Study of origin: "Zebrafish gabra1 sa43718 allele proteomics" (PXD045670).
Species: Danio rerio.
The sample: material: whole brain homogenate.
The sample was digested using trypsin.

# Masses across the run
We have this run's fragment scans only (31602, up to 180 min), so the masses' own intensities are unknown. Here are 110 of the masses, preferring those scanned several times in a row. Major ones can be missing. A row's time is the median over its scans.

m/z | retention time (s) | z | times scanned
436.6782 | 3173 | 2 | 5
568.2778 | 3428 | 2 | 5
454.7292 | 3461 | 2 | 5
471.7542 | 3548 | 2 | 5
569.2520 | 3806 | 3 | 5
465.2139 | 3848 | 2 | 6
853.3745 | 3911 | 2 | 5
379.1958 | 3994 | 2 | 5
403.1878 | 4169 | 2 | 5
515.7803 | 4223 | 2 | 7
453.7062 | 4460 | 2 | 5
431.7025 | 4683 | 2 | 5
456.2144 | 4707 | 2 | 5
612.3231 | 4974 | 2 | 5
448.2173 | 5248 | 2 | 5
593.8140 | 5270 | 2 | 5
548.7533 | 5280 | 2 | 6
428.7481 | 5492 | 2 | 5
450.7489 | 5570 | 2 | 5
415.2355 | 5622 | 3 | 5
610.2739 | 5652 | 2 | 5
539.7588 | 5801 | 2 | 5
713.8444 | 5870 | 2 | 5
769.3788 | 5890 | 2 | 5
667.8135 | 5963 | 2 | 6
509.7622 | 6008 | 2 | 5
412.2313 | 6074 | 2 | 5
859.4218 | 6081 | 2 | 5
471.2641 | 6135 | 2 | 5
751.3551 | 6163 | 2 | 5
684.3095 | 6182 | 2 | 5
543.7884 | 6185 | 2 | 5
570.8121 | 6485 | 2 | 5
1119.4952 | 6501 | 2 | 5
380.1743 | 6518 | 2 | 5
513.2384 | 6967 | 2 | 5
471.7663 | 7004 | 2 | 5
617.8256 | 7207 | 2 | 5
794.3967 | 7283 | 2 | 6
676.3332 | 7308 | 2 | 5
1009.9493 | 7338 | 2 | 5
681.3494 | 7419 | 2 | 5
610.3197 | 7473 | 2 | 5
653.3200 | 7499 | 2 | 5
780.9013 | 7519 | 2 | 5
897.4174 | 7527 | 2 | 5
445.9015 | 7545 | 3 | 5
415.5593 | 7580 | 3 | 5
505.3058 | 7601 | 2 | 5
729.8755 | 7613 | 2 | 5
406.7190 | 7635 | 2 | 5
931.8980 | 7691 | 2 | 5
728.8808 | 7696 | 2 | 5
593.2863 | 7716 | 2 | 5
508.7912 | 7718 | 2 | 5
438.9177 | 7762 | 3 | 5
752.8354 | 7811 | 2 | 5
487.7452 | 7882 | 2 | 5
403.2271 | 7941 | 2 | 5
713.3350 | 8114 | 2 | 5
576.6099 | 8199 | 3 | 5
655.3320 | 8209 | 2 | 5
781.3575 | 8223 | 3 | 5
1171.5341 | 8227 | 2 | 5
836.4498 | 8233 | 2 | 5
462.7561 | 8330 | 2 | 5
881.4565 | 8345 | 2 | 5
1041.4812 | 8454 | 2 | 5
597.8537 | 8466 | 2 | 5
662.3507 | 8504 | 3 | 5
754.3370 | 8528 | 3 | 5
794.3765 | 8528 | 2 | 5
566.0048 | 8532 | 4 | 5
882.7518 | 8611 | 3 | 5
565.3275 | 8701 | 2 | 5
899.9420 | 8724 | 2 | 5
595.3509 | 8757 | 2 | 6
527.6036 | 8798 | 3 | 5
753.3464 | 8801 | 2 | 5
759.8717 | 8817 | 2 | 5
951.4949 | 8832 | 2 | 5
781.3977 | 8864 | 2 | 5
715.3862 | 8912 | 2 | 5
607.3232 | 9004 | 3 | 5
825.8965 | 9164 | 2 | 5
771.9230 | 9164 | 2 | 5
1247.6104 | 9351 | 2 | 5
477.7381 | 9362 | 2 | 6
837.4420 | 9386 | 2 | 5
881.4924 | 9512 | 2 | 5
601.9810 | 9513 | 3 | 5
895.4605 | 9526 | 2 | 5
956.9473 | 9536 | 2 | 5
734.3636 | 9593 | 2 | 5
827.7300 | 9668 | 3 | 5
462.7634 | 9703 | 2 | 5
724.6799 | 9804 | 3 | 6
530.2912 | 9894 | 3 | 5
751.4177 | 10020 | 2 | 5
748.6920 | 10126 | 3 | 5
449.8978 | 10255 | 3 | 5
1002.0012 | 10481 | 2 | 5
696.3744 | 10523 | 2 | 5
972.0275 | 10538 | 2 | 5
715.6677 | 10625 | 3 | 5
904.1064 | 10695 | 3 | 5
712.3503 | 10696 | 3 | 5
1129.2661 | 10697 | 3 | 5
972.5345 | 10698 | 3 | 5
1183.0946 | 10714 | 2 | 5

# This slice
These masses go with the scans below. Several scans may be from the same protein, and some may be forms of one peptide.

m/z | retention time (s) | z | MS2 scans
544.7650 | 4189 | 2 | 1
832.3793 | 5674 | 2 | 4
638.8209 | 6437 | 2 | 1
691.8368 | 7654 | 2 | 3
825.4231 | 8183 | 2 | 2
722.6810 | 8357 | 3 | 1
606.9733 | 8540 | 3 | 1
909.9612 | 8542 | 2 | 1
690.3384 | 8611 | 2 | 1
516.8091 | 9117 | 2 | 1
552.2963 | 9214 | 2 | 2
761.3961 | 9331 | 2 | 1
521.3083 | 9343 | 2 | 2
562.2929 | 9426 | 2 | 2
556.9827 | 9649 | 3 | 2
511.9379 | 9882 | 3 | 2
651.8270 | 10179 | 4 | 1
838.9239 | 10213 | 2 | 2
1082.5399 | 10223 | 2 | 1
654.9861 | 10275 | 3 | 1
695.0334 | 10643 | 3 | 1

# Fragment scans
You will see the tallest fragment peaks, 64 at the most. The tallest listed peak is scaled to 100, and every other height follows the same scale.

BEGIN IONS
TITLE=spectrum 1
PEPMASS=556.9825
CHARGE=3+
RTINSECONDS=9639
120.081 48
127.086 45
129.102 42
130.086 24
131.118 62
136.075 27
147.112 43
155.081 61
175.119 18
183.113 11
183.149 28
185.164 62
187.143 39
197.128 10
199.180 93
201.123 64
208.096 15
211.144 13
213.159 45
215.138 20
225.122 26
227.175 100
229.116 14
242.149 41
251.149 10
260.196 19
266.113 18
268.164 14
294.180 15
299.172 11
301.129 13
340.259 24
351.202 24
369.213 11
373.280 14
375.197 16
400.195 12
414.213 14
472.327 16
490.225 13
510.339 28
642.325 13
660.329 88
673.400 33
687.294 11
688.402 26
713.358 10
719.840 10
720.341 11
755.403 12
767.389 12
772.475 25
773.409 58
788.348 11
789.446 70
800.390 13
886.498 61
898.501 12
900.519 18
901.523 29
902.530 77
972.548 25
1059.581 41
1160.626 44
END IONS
Top candidate: LQGPLTSAEVYHILK
Est. probability: 0.99
Other possibilities: none
Fragment annotation:
* 147.112 = y(1)
* 260.196 = y(2)
* 373.280 = y(3)
* 187.143 = y(3)(2+)
* 510.339 = y(4)
* 673.400 = y(5)
* 772.475 = y(6)
* 972.548 = y(8)
* 1059.581 = y(9)
* 1160.626 = y(10)
* 242.149 = b(2)
* 299.172 = b(3)
* 129.102 = y(1)-H2O
* 130.086 = y(1)-NH3
* 225.122 = b(2)-NH3
* 268.164 = internal-GPL
* 369.213 = internal-GPLT
* 400.195 = internal-VYH
* 414.213 = internal-YHI
* 136.075 = Imm-Y

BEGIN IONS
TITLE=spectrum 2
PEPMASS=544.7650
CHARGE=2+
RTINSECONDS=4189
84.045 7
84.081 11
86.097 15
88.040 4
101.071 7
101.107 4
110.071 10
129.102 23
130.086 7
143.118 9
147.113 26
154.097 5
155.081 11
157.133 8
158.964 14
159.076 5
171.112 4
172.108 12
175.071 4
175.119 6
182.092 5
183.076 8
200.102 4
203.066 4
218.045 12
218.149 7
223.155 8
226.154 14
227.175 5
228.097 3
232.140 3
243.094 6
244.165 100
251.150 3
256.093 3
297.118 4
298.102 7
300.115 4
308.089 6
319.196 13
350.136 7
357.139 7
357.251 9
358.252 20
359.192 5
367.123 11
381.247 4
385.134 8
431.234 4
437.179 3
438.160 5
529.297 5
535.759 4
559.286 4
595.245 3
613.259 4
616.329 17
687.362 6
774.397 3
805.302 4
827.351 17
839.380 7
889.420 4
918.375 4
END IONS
Top candidate: QADSASAVDPK
Est. probability: 0.99
Other possibilities: none
Fragment annotation:
* 147.113 = y(1)
* 244.165 = y(2)
* 359.192 = y(3)
* 529.297 = y(5)
* 616.329 = y(6)
* 687.362 = y(7)
* 774.397 = y(8)
* 889.420 = y(9)
* 200.102 = b(2)
* 129.102 = y(1)-H2O
* 130.086 = y(1)-NH3
* 226.154 = y(2)-H2O
* 182.092 = b(2)-H2O
* 183.076 = b(2)-NH3
* 297.118 = b(3)-H2O
* 298.102 = b(3)-NH3
* 385.134 = b(4)-NH3
* 613.259 = b(7)-H2O
* 827.351 = b(9)-H2O
* 101.071 = a(1)
* 172.108 = a(2)
* 535.759 = prec-H2O(2+)
* 143.118 = internal-AV-CO
* 159.076 = internal-SA
* 171.112 = internal-AV
* 175.071 = internal-DS-CO
* 203.066 = internal-DS
* 84.045 = Imm-Q-NH3
* 84.081 = Imm-K-NH3
* 88.040 = Imm-D
* 101.107 = Imm-K

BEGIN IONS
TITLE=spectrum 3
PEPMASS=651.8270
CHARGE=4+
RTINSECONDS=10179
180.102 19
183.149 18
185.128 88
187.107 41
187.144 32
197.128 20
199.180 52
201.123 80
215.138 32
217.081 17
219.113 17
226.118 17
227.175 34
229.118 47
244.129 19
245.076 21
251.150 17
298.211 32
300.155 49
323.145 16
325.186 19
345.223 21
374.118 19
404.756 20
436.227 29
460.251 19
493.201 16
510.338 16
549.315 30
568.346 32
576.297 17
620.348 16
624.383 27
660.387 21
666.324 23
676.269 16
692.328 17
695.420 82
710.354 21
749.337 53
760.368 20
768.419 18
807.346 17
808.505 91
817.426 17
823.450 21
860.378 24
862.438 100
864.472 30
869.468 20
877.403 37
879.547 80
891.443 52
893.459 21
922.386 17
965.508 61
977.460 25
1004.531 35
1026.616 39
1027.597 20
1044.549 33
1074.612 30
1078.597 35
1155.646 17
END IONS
Top candidate: LADVDKDGYLDDEEFALANHLIK
Est. probability: 0.99
Other possibilities: none
Fragment annotation:
* 187.144 = y(3)(2+)
* 510.338 = y(4)
* 624.383 = y(5)
* 695.420 = y(6)
* 808.505 = y(7)
* 404.756 = y(7)(2+)
* 879.547 = y(8)
* 1026.616 = y(9)
* 1155.646 = y(10)
* 185.128 = b(2)
* 300.155 = b(3)
* 977.460 = b(9)
* 323.145 = internal-ANH
* 374.118 = internal-DEE
* 436.227 = internal-LANH

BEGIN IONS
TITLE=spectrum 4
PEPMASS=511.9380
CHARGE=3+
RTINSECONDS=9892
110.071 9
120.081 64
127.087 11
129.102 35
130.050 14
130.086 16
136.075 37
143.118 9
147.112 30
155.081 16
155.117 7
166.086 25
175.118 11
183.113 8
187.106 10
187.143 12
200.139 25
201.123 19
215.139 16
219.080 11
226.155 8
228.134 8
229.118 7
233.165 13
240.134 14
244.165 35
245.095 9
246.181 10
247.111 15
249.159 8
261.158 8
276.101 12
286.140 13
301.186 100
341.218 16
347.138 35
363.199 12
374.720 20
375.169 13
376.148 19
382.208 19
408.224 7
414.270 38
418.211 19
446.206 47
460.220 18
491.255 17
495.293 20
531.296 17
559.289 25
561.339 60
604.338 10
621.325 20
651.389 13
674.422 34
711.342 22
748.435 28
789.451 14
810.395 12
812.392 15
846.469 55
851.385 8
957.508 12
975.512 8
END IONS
Top candidate: VM[+15.9949]AGALEGDLFIGPK
Est. probability: 0.99
Other possibilities: none
Fragment annotation:
* 147.112 = y(1)
* 244.165 = y(2)
* 301.186 = y(3)
* 414.270 = y(4)
* 561.339 = y(5)
* 674.422 = y(6)
* 789.451 = y(7)
* 846.469 = y(8)
* 975.512 = y(9)
* 247.111 = b(2)
* 375.169 = b(4)
* 446.206 = b(5)
* 559.289 = b(6)
* 129.102 = y(1)-H2O
* 130.086 = y(1)-NH3
* 226.155 = y(2)-H2O
* 957.508 = y(9)-H2O
* 183.113 = b(2)-CH4SO
* 382.208 = b(5)-CH4SO
* 495.293 = b(6)-CH4SO
* 418.211 = a(5)
* 531.296 = a(6)
* 127.087 = internal-GP-CO
* 155.081 = internal-GP
* 201.123 = internal-DL-CO
* 219.080 = internal-M[+15.9949]A
* 229.118 = internal-DL
* 233.165 = internal-LF-CO
* 261.158 = internal-LF
* 276.101 = internal-M[+15.9949]AG
* 286.140 = internal-GDL
* 347.138 = internal-M[+15.9949]AGA
* 120.081 = Imm-F

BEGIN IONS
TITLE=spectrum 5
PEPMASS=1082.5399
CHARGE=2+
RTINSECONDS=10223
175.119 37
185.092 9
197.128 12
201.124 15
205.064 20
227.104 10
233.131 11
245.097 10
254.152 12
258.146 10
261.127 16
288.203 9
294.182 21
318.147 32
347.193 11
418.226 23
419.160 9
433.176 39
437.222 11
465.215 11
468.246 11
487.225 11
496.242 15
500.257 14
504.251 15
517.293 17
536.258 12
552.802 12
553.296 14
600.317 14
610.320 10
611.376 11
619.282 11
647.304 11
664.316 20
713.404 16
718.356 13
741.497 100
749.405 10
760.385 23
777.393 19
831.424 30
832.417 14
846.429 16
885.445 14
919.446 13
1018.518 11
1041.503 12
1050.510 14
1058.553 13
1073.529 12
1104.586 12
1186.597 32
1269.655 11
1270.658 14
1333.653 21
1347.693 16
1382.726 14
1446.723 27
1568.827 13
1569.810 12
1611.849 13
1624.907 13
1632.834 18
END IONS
Top candidate: M[+15.9949]GIDVSVLM[+15.9949]GANIANEVAAEK
Est. probability: 0.99
Other possibilities: none
Fragment annotation:
* 347.193 = y(3)
* 418.226 = y(4)
* 517.293 = y(5)
* 760.385 = y(7)
* 1058.553 = y(10)
* 1186.597 = y(12)
* 1446.723 = y(14)
* 1632.834 = y(16)
* 205.064 = b(2)
* 318.147 = b(3)
* 433.176 = b(4)
* 619.282 = b(6)
* 718.356 = b(7)
* 831.424 = b(8)
* 1333.653 = b(13)
* 258.146 = y(2)-H2O
* 1041.503 = y(10)-NH3
* 1382.726 = y(14)-CH4SO
* 1568.827 = y(16)-CH4SO
* 254.152 = b(3)-CH4SO
* 468.246 = b(5)-CH4SO
* 1269.655 = b(13)-CH4SO
* 1073.529 = prec-H2O(2+)
* 1270.658 = b(13)-CH4SO 13C

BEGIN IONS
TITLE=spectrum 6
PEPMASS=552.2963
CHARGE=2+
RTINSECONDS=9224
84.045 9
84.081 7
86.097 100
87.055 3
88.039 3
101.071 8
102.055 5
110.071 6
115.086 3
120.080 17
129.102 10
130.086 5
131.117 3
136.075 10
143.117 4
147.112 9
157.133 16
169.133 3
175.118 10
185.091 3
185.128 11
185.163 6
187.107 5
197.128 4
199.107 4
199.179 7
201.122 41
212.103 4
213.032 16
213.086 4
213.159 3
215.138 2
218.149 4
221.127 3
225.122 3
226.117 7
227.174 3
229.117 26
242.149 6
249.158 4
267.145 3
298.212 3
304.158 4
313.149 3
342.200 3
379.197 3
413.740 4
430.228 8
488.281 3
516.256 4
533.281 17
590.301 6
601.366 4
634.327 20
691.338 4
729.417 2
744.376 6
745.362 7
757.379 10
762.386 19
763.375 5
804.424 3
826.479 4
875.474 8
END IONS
Top candidate: DLLQTPNFR
Est. probability: 0.99
Other possibilities: none
Fragment annotation:
* 175.118 = y(1)
* 533.281 = y(4)
* 267.145 = y(4)(2+)
* 634.327 = y(5)
* 762.386 = y(6)
* 875.474 = y(7)
* 229.117 = b(2)
* 342.200 = b(3)
* 516.256 = y(4)-NH3
* 744.376 = y(6)-H2O
* 745.362 = y(6)-NH3
* 88.039 = a(1)
* 201.122 = a(2)
* 199.107 = internal-TP
* 199.179 = internal-LL-CO
* 212.103 = internal-PN
* 227.174 = internal-LL
* 242.149 = internal-LQ
* 313.149 = internal-TPN
* 84.045 = Imm-Q-NH3
* 86.097 = Imm-L/I
* 87.055 = Imm-N
* 101.071 = Imm-Q
* 120.080 = Imm-F

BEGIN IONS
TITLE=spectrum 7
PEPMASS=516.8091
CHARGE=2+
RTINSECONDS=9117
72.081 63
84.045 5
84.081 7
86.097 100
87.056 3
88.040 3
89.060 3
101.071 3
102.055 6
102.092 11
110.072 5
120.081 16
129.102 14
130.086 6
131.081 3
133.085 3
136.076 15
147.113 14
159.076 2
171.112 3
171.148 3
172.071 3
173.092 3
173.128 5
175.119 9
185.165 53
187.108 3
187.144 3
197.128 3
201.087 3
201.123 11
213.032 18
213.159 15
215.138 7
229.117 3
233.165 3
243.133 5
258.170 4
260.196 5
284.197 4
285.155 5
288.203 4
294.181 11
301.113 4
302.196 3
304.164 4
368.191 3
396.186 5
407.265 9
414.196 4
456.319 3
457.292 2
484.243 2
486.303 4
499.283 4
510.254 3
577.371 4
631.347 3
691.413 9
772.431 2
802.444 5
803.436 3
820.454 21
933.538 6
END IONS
Top candidate: VLENGLLFK
Est. probability: 0.99
Other possibilities: none
Fragment annotation:
* 147.113 = y(1)
* 294.181 = y(2)
* 407.265 = y(3)
* 577.371 = y(5)
* 691.413 = y(6)
* 820.454 = y(7)
* 933.538 = y(8)
* 213.159 = b(2)
* 129.102 = y(1)-H2O
* 130.086 = y(1)-NH3
* 802.444 = y(7)-H2O
* 803.436 = y(7)-NH3
* 185.165 = a(2)
* 171.112 = internal-GL
* 172.071 = internal-NG
* 215.138 = internal-LE-CO
* 243.133 = internal-LE
* 284.197 = internal-GLL
* 285.155 = internal-NGL
* 301.113 = internal-ENG
* 414.196 = internal-LENG
* 72.081 = Imm-V
* 84.045 = Imm-E-H2O
* 84.081 = Imm-K-NH3
* 86.097 = Imm-L/I
* 87.056 = Imm-N
* 102.055 = Imm-E
* 120.081 = Imm-F

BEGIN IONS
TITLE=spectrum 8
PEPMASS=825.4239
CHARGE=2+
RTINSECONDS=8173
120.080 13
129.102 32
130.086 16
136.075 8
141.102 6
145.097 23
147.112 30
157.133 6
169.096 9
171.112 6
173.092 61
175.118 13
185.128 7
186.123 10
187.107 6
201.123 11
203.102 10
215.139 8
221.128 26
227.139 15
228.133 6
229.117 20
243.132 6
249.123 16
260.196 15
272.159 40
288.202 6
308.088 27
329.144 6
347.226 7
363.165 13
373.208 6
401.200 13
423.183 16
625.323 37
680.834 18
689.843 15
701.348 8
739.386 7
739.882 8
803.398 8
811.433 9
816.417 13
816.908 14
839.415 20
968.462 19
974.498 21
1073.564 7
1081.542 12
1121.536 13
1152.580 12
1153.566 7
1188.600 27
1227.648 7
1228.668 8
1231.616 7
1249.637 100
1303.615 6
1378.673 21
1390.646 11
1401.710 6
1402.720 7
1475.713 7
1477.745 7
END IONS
Top candidate: TFNVDVYEEIHRK
Est. probability: 0.90
Other possibilities: none
Fragment annotation:
* 147.112 = y(1)
* 811.433 = y(6)
* 974.498 = y(7)
* 1073.564 = y(8)
* 1188.600 = y(9)
* 1401.710 = y(11)
* 701.348 = y(11)(2+)
* 249.123 = b(2)
* 363.165 = b(3)
* 129.102 = y(1)-H2O
* 130.086 = y(1)-NH3
* 221.128 = a(2)
* 816.417 = prec-H2O(2+)
* 816.908 = prec-NH3(2+)
* 329.144 = internal-NVD
* 120.080 = Imm-F
* 136.075 = Imm-Y
* 1402.720 = y(11) 13C

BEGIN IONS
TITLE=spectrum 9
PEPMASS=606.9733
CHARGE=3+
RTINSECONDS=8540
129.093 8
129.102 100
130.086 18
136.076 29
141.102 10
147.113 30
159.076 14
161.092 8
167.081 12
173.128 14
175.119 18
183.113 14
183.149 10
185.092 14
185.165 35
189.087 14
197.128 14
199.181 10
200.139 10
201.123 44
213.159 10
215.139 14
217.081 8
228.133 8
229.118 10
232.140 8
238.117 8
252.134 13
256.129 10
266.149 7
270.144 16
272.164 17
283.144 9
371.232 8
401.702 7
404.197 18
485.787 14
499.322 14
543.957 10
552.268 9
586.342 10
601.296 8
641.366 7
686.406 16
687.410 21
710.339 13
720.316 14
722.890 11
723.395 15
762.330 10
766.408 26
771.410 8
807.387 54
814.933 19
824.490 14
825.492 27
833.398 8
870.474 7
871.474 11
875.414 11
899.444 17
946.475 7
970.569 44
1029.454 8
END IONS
Top candidate: SKGPATVEELPSAFEEK
Est. probability: 0.90
Other possibilities: none
Fragment annotation:
* 147.113 = y(1)
* 552.268 = y(4)
* 710.339 = y(6)
* 807.387 = y(7)
* 404.197 = y(7)(2+)
* 641.366 = b(7)
* 899.444 = b(9)
* 129.102 = y(1)-H2O
* 130.086 = y(1)-NH3
* 256.129 = b(3)-NH3
* 601.296 = prec-NH3(3+)

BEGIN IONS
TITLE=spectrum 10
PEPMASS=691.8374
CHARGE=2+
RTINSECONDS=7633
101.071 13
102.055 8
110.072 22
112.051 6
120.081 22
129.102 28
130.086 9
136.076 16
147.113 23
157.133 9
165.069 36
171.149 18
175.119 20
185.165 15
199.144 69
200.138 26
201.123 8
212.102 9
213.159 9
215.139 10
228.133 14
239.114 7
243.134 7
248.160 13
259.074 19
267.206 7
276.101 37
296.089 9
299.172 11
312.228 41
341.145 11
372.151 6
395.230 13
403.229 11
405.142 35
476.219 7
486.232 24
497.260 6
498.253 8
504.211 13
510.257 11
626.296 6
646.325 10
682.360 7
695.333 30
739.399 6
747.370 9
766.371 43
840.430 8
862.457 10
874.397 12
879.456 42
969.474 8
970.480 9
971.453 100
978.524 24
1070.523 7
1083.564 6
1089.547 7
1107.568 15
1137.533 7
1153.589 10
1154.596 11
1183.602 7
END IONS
Top candidate: M[+15.9949]QEVLAGQDFTK
Est. probability: 0.99
Other possibilities: none
Fragment annotation:
* 147.113 = y(1)
* 248.160 = y(2)
* 395.230 = y(3)
* 510.257 = y(4)
* 695.333 = y(6)
* 766.371 = y(7)
* 879.456 = y(8)
* 978.524 = y(9)
* 1107.568 = y(10)
* 276.101 = b(2)
* 405.142 = b(3)
* 504.211 = b(4)
* 129.102 = y(1)-H2O
* 130.086 = y(1)-NH3
* 1089.547 = y(10)-H2O
* 212.102 = b(2)-CH4SO
* 259.074 = b(2)-NH3
* 341.145 = b(3)-CH4SO
* 476.219 = a(4)
* 372.151 = internal-AGQD
* 101.071 = Imm-Q
* 102.055 = Imm-E
* 120.081 = Imm-F
Looks chimeric with: VVIVPGNGAGDVER/2 at m/z 691.38, with y(1) 175.119, b(2) 199.144, b(3) 312.228, y(3) 403.229, y(9) 874.397, y(10) 971.453, y(11) 1070.523, y(12) 1183.602

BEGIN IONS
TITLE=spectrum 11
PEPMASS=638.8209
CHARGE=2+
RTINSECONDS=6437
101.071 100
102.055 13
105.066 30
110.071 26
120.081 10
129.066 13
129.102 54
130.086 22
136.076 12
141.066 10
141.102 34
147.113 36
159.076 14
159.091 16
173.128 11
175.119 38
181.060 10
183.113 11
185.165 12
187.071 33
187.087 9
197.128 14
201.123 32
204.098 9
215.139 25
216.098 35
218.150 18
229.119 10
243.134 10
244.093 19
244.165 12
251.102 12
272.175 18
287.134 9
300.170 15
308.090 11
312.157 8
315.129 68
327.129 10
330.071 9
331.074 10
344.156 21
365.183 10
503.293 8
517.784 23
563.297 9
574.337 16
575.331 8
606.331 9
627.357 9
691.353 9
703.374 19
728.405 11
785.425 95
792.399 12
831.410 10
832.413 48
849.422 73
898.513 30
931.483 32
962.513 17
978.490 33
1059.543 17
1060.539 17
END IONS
Top candidate: ADQIGTQQLM[+15.9949]R
Est. probability: 0.99
Other possibilities: none
Fragment annotation:
* 175.119 = y(1)
* 563.297 = y(4)
* 691.353 = y(5)
* 792.399 = y(6)
* 849.422 = y(7)
* 962.513 = y(8)
* 187.071 = b(2)
* 315.129 = b(3)
* 627.357 = y(5)-CH4SO
* 728.405 = y(6)-CH4SO
* 785.425 = y(7)-CH4SO
* 831.410 = y(7)-H2O
* 898.513 = y(8)-CH4SO
* 159.076 = a(2)
* 287.134 = a(3)
* 101.071 = Imm-Q

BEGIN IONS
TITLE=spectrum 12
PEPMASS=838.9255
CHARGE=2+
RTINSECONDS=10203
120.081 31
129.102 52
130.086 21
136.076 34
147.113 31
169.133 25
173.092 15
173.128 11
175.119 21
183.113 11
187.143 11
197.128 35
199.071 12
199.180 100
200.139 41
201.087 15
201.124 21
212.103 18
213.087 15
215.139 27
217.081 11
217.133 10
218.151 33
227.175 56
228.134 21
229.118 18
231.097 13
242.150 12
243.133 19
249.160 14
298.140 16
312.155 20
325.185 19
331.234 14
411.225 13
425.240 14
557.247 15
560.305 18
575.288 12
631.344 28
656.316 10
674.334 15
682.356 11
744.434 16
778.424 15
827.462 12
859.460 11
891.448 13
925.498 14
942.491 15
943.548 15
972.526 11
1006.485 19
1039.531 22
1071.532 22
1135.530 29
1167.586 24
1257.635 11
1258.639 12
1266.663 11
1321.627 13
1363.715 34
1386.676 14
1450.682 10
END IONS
Top candidate: LLESVEDM[+15.9949]LANDIAK
Est. probability: 0.99
Other possibilities: none
Fragment annotation:
* 147.113 = y(1)
* 218.151 = y(2)
* 331.234 = y(3)
* 560.305 = y(5)
* 631.344 = y(6)
* 744.434 = y(7)
* 891.448 = y(8)
* 1006.485 = y(9)
* 1135.530 = y(10)
* 1321.627 = y(12)
* 1450.682 = y(13)
* 227.175 = b(2)
* 129.102 = y(1)-H2O
* 130.086 = y(1)-NH3
* 200.139 = y(2)-H2O
* 201.124 = y(2)-NH3
* 827.462 = y(8)-CH4SO
* 942.491 = y(9)-CH4SO
* 1071.532 = y(10)-CH4SO
* 1257.635 = y(12)-CH4SO
* 1386.676 = y(13)-CH4SO
* 425.240 = b(4)-H2O
* 1167.586 = b(11)-CH4SO
* 199.180 = a(2)
* 1258.639 = y(12)-CH4SO 13C

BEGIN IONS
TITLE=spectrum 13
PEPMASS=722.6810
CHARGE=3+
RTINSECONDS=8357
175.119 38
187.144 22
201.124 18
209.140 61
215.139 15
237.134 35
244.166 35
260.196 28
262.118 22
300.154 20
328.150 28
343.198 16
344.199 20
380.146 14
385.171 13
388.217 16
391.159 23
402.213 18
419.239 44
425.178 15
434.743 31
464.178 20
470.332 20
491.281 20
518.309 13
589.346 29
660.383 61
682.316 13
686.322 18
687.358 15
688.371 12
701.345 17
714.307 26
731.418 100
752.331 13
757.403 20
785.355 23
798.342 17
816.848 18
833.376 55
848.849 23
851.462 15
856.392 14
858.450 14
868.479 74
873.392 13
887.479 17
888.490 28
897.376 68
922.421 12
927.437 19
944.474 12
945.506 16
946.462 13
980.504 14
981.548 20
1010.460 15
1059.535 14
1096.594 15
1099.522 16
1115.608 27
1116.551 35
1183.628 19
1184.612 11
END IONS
Top candidate: HVDM[+15.9949]LGEM[+15.9949]LQEHDEPILK
Est. probability: 0.90
Other possibilities: none
Fragment annotation:
* 260.196 = y(2)
* 187.144 = y(3)(2+)
* 470.332 = y(4)
* 851.462 = y(7)
* 980.504 = y(8)
* 237.134 = b(2)
* 798.342 = b(7)
* 848.849 = b(14)(2+)
* 897.376 = b(15)(2+)
* 1010.460 = b(17)(2+)
* 209.140 = a(2)
* 701.345 = prec-CH4SO(3+)
* 300.154 = internal-LGE
Looks chimeric with: FNSDLHAAAVPFR/2 at m/z 722.87, with y(1) 175.119, b(2) 262.118, y(3) 419.239, b(4) 464.178, y(4) 518.309, y(5) 589.346, y(6) 660.383, y(7) 731.418, b(7) 785.355, b(8) 856.392, y(8) 868.479, b(9) 927.437, y(10) 1096.594, y(11) 1183.628

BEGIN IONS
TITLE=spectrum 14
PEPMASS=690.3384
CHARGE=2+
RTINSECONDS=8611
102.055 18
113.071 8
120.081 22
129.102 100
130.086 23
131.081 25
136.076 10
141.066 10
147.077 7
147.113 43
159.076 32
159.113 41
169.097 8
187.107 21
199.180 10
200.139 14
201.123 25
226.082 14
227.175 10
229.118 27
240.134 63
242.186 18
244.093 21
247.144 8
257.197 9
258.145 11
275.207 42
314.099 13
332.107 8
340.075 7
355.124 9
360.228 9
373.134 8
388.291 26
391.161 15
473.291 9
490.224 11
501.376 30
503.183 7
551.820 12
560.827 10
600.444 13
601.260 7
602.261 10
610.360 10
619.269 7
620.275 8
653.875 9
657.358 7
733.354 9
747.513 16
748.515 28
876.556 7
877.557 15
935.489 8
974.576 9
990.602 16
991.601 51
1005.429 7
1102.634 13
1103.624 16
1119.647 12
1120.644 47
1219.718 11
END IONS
Top candidate: DSELAATM[+15.9949]VELGK
Est. probability: 0.90
Other possibilities: none
Fragment annotation:
* 147.113 = y(1)
* 935.489 = y(9)
* 332.107 = b(3)
* 129.102 = y(1)-H2O
* 130.086 = y(1)-NH3
* 187.107 = y(2)-NH3
* 314.099 = b(3)-H2O
* 102.055 = Imm-E
Looks chimeric with: ASVENEFVLLKK/2 at m/z 688.89, with b(2) 159.076, b(3) 258.145, y(2) 275.207, y(3) 388.291, y(4) 501.376, y(5) 600.444, y(6) 747.513, y(7) 876.556, y(8) 990.602, y(9) 1119.647

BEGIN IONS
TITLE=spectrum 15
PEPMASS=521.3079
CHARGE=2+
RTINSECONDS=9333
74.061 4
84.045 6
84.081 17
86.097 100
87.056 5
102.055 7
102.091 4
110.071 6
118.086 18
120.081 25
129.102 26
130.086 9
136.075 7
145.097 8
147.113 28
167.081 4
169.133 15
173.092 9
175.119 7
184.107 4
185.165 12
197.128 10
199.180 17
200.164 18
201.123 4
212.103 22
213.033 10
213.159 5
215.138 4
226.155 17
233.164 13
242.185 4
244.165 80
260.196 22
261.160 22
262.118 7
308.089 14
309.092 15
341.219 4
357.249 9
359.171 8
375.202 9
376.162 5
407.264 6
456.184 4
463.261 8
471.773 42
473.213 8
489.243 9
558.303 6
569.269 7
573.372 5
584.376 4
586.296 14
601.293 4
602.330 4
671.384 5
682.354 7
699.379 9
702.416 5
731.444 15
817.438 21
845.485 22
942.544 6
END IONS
Top candidate: VPNFNLLPK
Est. probability: 0.99
Other possibilities: none
Fragment annotation:
* 147.113 = y(1)
* 244.165 = y(2)
* 357.249 = y(3)
* 584.376 = y(5)
* 731.444 = y(6)
* 845.485 = y(7)
* 942.544 = y(8)
* 471.773 = y(8)(2+)
* 197.128 = b(2)
* 129.102 = y(1)-H2O
* 130.086 = y(1)-NH3
* 226.155 = y(2)-H2O
* 463.261 = y(8)-NH3(2+)
* 169.133 = a(2)
* 184.107 = internal-PN-CO
* 212.103 = internal-PN
* 262.118 = internal-NF
* 341.219 = internal-NLL
* 359.171 = internal-PNF
* 375.202 = internal-FNL
* 376.162 = internal-NFN
* 473.213 = internal-PNFN
* 489.243 = internal-NFNL
* 586.296 = internal-PNFNL
* 699.379 = internal-PNFNLL
* 84.081 = Imm-K-NH3
* 86.097 = Imm-L/I
* 87.056 = Imm-N
* 120.081 = Imm-F

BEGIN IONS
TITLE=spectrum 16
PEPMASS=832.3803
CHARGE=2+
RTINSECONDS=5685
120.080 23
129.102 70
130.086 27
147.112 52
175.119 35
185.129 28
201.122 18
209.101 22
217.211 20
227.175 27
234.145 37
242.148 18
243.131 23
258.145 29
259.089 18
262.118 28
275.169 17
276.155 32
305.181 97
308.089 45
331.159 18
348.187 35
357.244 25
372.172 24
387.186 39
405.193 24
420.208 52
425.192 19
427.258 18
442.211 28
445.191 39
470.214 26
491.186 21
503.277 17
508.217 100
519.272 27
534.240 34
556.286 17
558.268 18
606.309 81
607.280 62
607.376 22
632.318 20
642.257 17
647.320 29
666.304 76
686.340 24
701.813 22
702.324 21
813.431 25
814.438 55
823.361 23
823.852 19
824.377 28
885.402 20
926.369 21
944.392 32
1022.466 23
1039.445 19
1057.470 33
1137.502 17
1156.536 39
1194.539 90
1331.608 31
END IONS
Top candidate: FNAHGDSNTIVC[+57.0215]NSK
Est. probability: 0.99
Other possibilities: none
Fragment annotation:
* 147.112 = y(1)
* 234.145 = y(2)
* 348.187 = y(3)
* 508.217 = y(4)
* 607.280 = y(5)
* 1137.502 = y(10)
* 1194.539 = y(11)
* 1331.608 = y(12)
* 666.304 = y(12)(2+)
* 701.813 = y(13)(2+)
* 262.118 = b(2)
* 470.214 = b(4)
* 642.257 = b(6)
* 944.392 = b(9)
* 1057.470 = b(10)
* 1156.536 = b(11)
* 129.102 = y(1)-H2O
* 130.086 = y(1)-NH3
* 331.159 = y(3)-NH3
* 491.186 = y(4)-NH3
* 926.369 = b(9)-H2O
* 1039.445 = b(10)-H2O
* 823.361 = prec-H2O(2+)
* 823.852 = prec-NH3(2+)
* 209.101 = internal-AH
* 120.080 = Imm-F

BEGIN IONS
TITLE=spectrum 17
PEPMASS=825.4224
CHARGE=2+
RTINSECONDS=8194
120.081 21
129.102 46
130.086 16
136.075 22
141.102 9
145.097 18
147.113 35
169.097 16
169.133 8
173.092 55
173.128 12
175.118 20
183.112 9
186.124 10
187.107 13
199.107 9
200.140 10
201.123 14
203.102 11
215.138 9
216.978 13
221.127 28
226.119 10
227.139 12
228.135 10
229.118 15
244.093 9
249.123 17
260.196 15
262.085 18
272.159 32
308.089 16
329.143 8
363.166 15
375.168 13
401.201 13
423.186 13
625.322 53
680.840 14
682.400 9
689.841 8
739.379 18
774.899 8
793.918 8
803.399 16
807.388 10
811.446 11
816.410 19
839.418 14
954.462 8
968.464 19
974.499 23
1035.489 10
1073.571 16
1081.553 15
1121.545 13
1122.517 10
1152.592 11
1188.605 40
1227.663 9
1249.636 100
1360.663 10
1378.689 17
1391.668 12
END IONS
Same precursor as scan 8 and at about the same time. Shared peaks include scan 8's b(2), b(3), y(1), y(6), y(7), y(8) and y(9).
Top candidate: TFNVDVYEEIHRK
Est. probability: 0.99
Other possibilities: none
Fragment annotation:
* 147.113 = y(1)
* 682.400 = y(5)
* 811.446 = y(6)
* 974.499 = y(7)
* 1073.571 = y(8)
* 1188.605 = y(9)
* 774.899 = y(12)(2+)
* 249.123 = b(2)
* 363.166 = b(3)
* 129.102 = y(1)-H2O
* 130.086 = y(1)-NH3
* 221.127 = a(2)
* 816.410 = prec-H2O(2+)
* 329.143 = internal-NVD
* 120.081 = Imm-F
* 136.075 = Imm-Y

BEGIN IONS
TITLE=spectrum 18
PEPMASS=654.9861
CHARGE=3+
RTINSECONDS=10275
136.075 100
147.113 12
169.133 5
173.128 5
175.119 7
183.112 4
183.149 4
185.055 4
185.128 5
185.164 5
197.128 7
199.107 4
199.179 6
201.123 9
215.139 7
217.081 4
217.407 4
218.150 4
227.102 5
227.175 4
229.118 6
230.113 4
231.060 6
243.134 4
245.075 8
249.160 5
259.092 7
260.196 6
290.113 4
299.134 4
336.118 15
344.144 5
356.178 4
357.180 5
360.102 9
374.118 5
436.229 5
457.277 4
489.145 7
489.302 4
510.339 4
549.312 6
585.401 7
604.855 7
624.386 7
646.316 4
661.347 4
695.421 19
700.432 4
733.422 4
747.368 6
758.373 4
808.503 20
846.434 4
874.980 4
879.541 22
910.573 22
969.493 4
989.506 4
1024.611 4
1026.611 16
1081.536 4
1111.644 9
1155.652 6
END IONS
Compared with scan 3, this peptide measures about 641.34 Da lighter. Recurring here: that scan's y(4), y(5), y(6), y(7), y(8), y(9) and y(10). Shifted by that mass: that scan's b(9) to 336.118 (b(3) here).
Top candidate: DGYLDDEEFALANHLIK
Est. probability: 0.99
Other possibilities: none
Fragment annotation:
* 147.113 = y(1)
* 260.196 = y(2)
* 510.339 = y(4)
* 624.386 = y(5)
* 695.421 = y(6)
* 808.503 = y(7)
* 879.541 = y(8)
* 1026.611 = y(9)
* 1155.652 = y(10)
* 336.118 = b(3)
* 185.128 = internal-AL
* 199.179 = internal-LI-CO
* 201.123 = internal-LD-CO
* 217.081 = internal-DE-CO
* 227.175 = internal-LI
* 229.118 = internal-LD
* 231.060 = internal-DD
* 245.075 = internal-DE
* 259.092 = internal-EE
* 344.144 = internal-LDD
* 360.102 = internal-DDE
* 374.118 = internal-DEE
* 436.229 = internal-LANH
* 489.145 = internal-DDEE
* 136.075 = Imm-Y

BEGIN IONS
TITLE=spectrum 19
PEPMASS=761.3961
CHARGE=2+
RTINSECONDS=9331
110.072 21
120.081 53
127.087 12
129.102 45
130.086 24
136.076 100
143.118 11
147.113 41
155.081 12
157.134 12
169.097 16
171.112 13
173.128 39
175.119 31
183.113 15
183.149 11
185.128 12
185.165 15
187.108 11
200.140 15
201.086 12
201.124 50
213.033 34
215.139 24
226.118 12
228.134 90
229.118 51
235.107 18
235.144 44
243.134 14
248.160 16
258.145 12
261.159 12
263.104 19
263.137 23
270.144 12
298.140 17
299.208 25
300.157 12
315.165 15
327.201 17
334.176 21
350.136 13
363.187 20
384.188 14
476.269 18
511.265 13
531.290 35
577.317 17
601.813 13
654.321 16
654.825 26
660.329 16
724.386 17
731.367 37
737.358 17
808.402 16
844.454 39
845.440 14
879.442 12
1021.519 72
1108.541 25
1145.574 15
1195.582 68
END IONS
Top candidate: GGLVSSPAEFTIDTK
Est. probability: 0.99
Other possibilities: none
Fragment annotation:
* 147.113 = y(1)
* 248.160 = y(2)
* 363.187 = y(3)
* 476.269 = y(4)
* 577.317 = y(5)
* 724.386 = y(6)
* 1021.519 = y(9)
* 511.265 = y(9)(2+)
* 1108.541 = y(10)
* 1195.582 = y(11)
* 228.134 = b(3)
* 327.201 = b(4)
* 129.102 = y(1)-H2O
* 130.086 = y(1)-NH3
* 200.140 = a(3)
* 299.208 = a(4)
* 298.140 = internal-PAE
* 120.081 = Imm-F

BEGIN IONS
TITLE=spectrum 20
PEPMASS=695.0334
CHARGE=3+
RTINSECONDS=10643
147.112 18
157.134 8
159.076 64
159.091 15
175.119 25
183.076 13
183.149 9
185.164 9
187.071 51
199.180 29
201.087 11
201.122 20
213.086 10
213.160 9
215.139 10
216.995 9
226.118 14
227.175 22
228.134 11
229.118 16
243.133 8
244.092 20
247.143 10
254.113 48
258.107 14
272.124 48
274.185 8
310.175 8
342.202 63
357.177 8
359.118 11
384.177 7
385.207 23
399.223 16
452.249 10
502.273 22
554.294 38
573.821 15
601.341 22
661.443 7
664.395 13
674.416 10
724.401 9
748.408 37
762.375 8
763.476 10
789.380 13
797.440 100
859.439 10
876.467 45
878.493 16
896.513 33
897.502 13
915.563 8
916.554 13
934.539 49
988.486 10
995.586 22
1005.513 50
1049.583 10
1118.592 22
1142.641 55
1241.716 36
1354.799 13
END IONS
Top candidate: DAADGADLLVFVVPHQFIR
Est. probability: 0.90
Other possibilities: none
Fragment annotation:
* 175.119 = y(1)
* 797.440 = y(6)
* 399.223 = y(6)(2+)
* 896.513 = y(7)
* 995.586 = y(8)
* 1142.641 = y(9)
* 1241.716 = y(10)
* 1354.799 = y(11)
* 187.071 = b(2)
* 258.107 = b(3)
* 159.076 = a(2)
* 244.092 = internal-ADG
* 342.202 = internal-DLL
* 357.177 = internal-GADL
* 359.118 = internal-DGAD

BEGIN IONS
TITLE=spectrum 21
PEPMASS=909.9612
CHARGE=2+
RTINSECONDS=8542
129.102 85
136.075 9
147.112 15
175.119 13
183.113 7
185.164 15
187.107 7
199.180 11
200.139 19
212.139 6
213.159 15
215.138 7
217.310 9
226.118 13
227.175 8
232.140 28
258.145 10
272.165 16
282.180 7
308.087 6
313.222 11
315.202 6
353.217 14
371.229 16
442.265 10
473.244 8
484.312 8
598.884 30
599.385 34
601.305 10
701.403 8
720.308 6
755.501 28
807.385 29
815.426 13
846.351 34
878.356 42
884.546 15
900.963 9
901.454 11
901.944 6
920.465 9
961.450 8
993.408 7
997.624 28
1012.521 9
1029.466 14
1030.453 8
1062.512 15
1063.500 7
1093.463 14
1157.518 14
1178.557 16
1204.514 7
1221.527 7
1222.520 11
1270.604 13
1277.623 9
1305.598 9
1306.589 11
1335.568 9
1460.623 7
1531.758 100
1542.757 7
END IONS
Top candidate: SKGPATVEELPSAFEEK
Est. probability: 0.90
Other possibilities: none
Fragment annotation:
* 147.112 = y(1)
* 807.385 = y(7)
* 920.465 = y(8)
* 1178.557 = y(10)
* 1277.623 = y(11)
* 1012.521 = b(10)
* 129.102 = y(1)-H2O
* 258.145 = y(2)-H2O
* 900.963 = prec-H2O(2+)
* 901.454 = prec-NH3(2+)
Looks chimeric with: VISALLQTM[+15.9949]EDQSNPR/2 at m/z 909.46, with y(1) 175.119, b(2) 213.159, b(4) 371.229, y(4) 473.244, b(5) 484.312, y(5) 601.305

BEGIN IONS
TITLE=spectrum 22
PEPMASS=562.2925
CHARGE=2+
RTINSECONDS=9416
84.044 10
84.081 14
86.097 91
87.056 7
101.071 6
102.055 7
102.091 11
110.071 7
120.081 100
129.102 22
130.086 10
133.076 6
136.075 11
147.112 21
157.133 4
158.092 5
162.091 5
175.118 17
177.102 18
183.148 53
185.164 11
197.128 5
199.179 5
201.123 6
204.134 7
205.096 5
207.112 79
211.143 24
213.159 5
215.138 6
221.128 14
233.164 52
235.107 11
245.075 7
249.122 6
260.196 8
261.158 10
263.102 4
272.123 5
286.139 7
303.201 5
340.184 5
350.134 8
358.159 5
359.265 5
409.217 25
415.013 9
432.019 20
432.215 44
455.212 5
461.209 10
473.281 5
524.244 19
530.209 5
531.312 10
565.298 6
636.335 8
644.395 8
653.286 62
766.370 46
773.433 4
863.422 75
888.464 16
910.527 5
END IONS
Top candidate: LFPLEDAYR
Est. probability: 0.99
Other possibilities: none
Fragment annotation:
* 175.118 = y(1)
* 409.217 = y(3)
* 524.244 = y(4)
* 653.286 = y(5)
* 766.370 = y(6)
* 863.422 = y(7)
* 432.215 = y(7)(2+)
* 261.158 = b(2)
* 158.092 = y(1)-NH3
* 233.164 = a(2)
* 183.148 = internal-PL-CO
* 211.143 = internal-PL
* 245.075 = internal-ED
* 340.184 = internal-PLE
* 358.159 = internal-LED
* 455.212 = internal-PLED
* 84.044 = Imm-E-H2O
* 86.097 = Imm-L/I
* 102.055 = Imm-E
* 120.081 = Imm-F
* 136.075 = Imm-Y
Looks chimeric with: SFDELGDVIK/2 at m/z 561.79, with y(1) 147.112, b(2) 235.107, y(2) 260.196, b(3) 350.134, y(3) 359.265, y(5) 531.312, y(6) 644.395, y(7) 773.433, y(8) 888.464

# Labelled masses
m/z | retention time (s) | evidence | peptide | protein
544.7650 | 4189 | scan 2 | QADSASAVDPK | nap1l4a
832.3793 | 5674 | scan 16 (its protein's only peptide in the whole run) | FNAHGDSNTIVC[+57.0215]NSK | lgals2b (rests on one peptide)
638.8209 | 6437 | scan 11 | ADQIGTQQLM[+15.9949]R | ehd1b
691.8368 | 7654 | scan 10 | M[+15.9949]QEVLAGQDFTK | ehd1b
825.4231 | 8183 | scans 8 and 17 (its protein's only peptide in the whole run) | TFNVDVYEEIHRK | gps1 (rests on one peptide)
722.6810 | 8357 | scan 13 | HVDM[+15.9949]LGEM[+15.9949]LQEHDEPILK | nap1l4a
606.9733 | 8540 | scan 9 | SKGPATVEELPSAFEEK | gipc1
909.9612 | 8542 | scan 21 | SKGPATVEELPSAFEEK | gipc1
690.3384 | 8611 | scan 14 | DSELAATM[+15.9949]VELGK | gipc1
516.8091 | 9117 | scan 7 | VLENGLLFK | gpd1l
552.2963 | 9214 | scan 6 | DLLQTPNFR | gpd1l
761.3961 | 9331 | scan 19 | GGLVSSPAEFTIDTK | flnba
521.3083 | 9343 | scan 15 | VPNFNLLPK | nap1l4a
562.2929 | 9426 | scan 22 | LFPLEDAYR | ehd1b
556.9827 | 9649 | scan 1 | LQGPLTSAEVYHILK | gpd1l
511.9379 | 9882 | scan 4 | VM[+15.9949]AGALEGDLFIGPK | actr1b
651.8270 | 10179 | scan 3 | LADVDKDGYLDDEEFALANHLIK | ehd1b
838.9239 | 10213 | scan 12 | LLESVEDM[+15.9949]LANDIAK | ehd1b
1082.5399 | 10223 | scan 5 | M[+15.9949]GIDVSVLM[+15.9949]GANIANEVAAEK | gpd1l
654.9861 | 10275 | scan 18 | DGYLDDEEFALANHLIK | ehd1b
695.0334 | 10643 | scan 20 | DAADGADLLVFVVPHQFIR | gpd1l

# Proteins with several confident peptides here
- Scans 1, 5, 6, 7 and 20: 5 peptides of Glycerol-3-phosphate dehydrogenase 1-like protein (gpd1l, Q5XIZ6). These scans cover residues 82-100, 141-161, 171-188 and 299-313 of its 351 residues.
- Scans 2, 13 and 15: 3 peptides of Nucleosome assembly protein 1-like 4a (nap1l4a, A0A2R8Q4J7). These scans cover residues 30-38, 123-133 and 145-162 of its 359 residues.
- Scans 3, 10, 11, 12, 18 and 22: 6 peptides of EH domain-containing protein 1 (ehd1b, Q66HW2). These scans cover residues 32-40, 220-230, 358-369, 377-391 and 486-508 of its 532 residues.
- Scans 9, 14 and 21: 2 peptides of GAIP c-terminus interacting protein 1 (gipc1, Q6B337). These scans cover residues 249-265 and 282-294 of its 335 residues.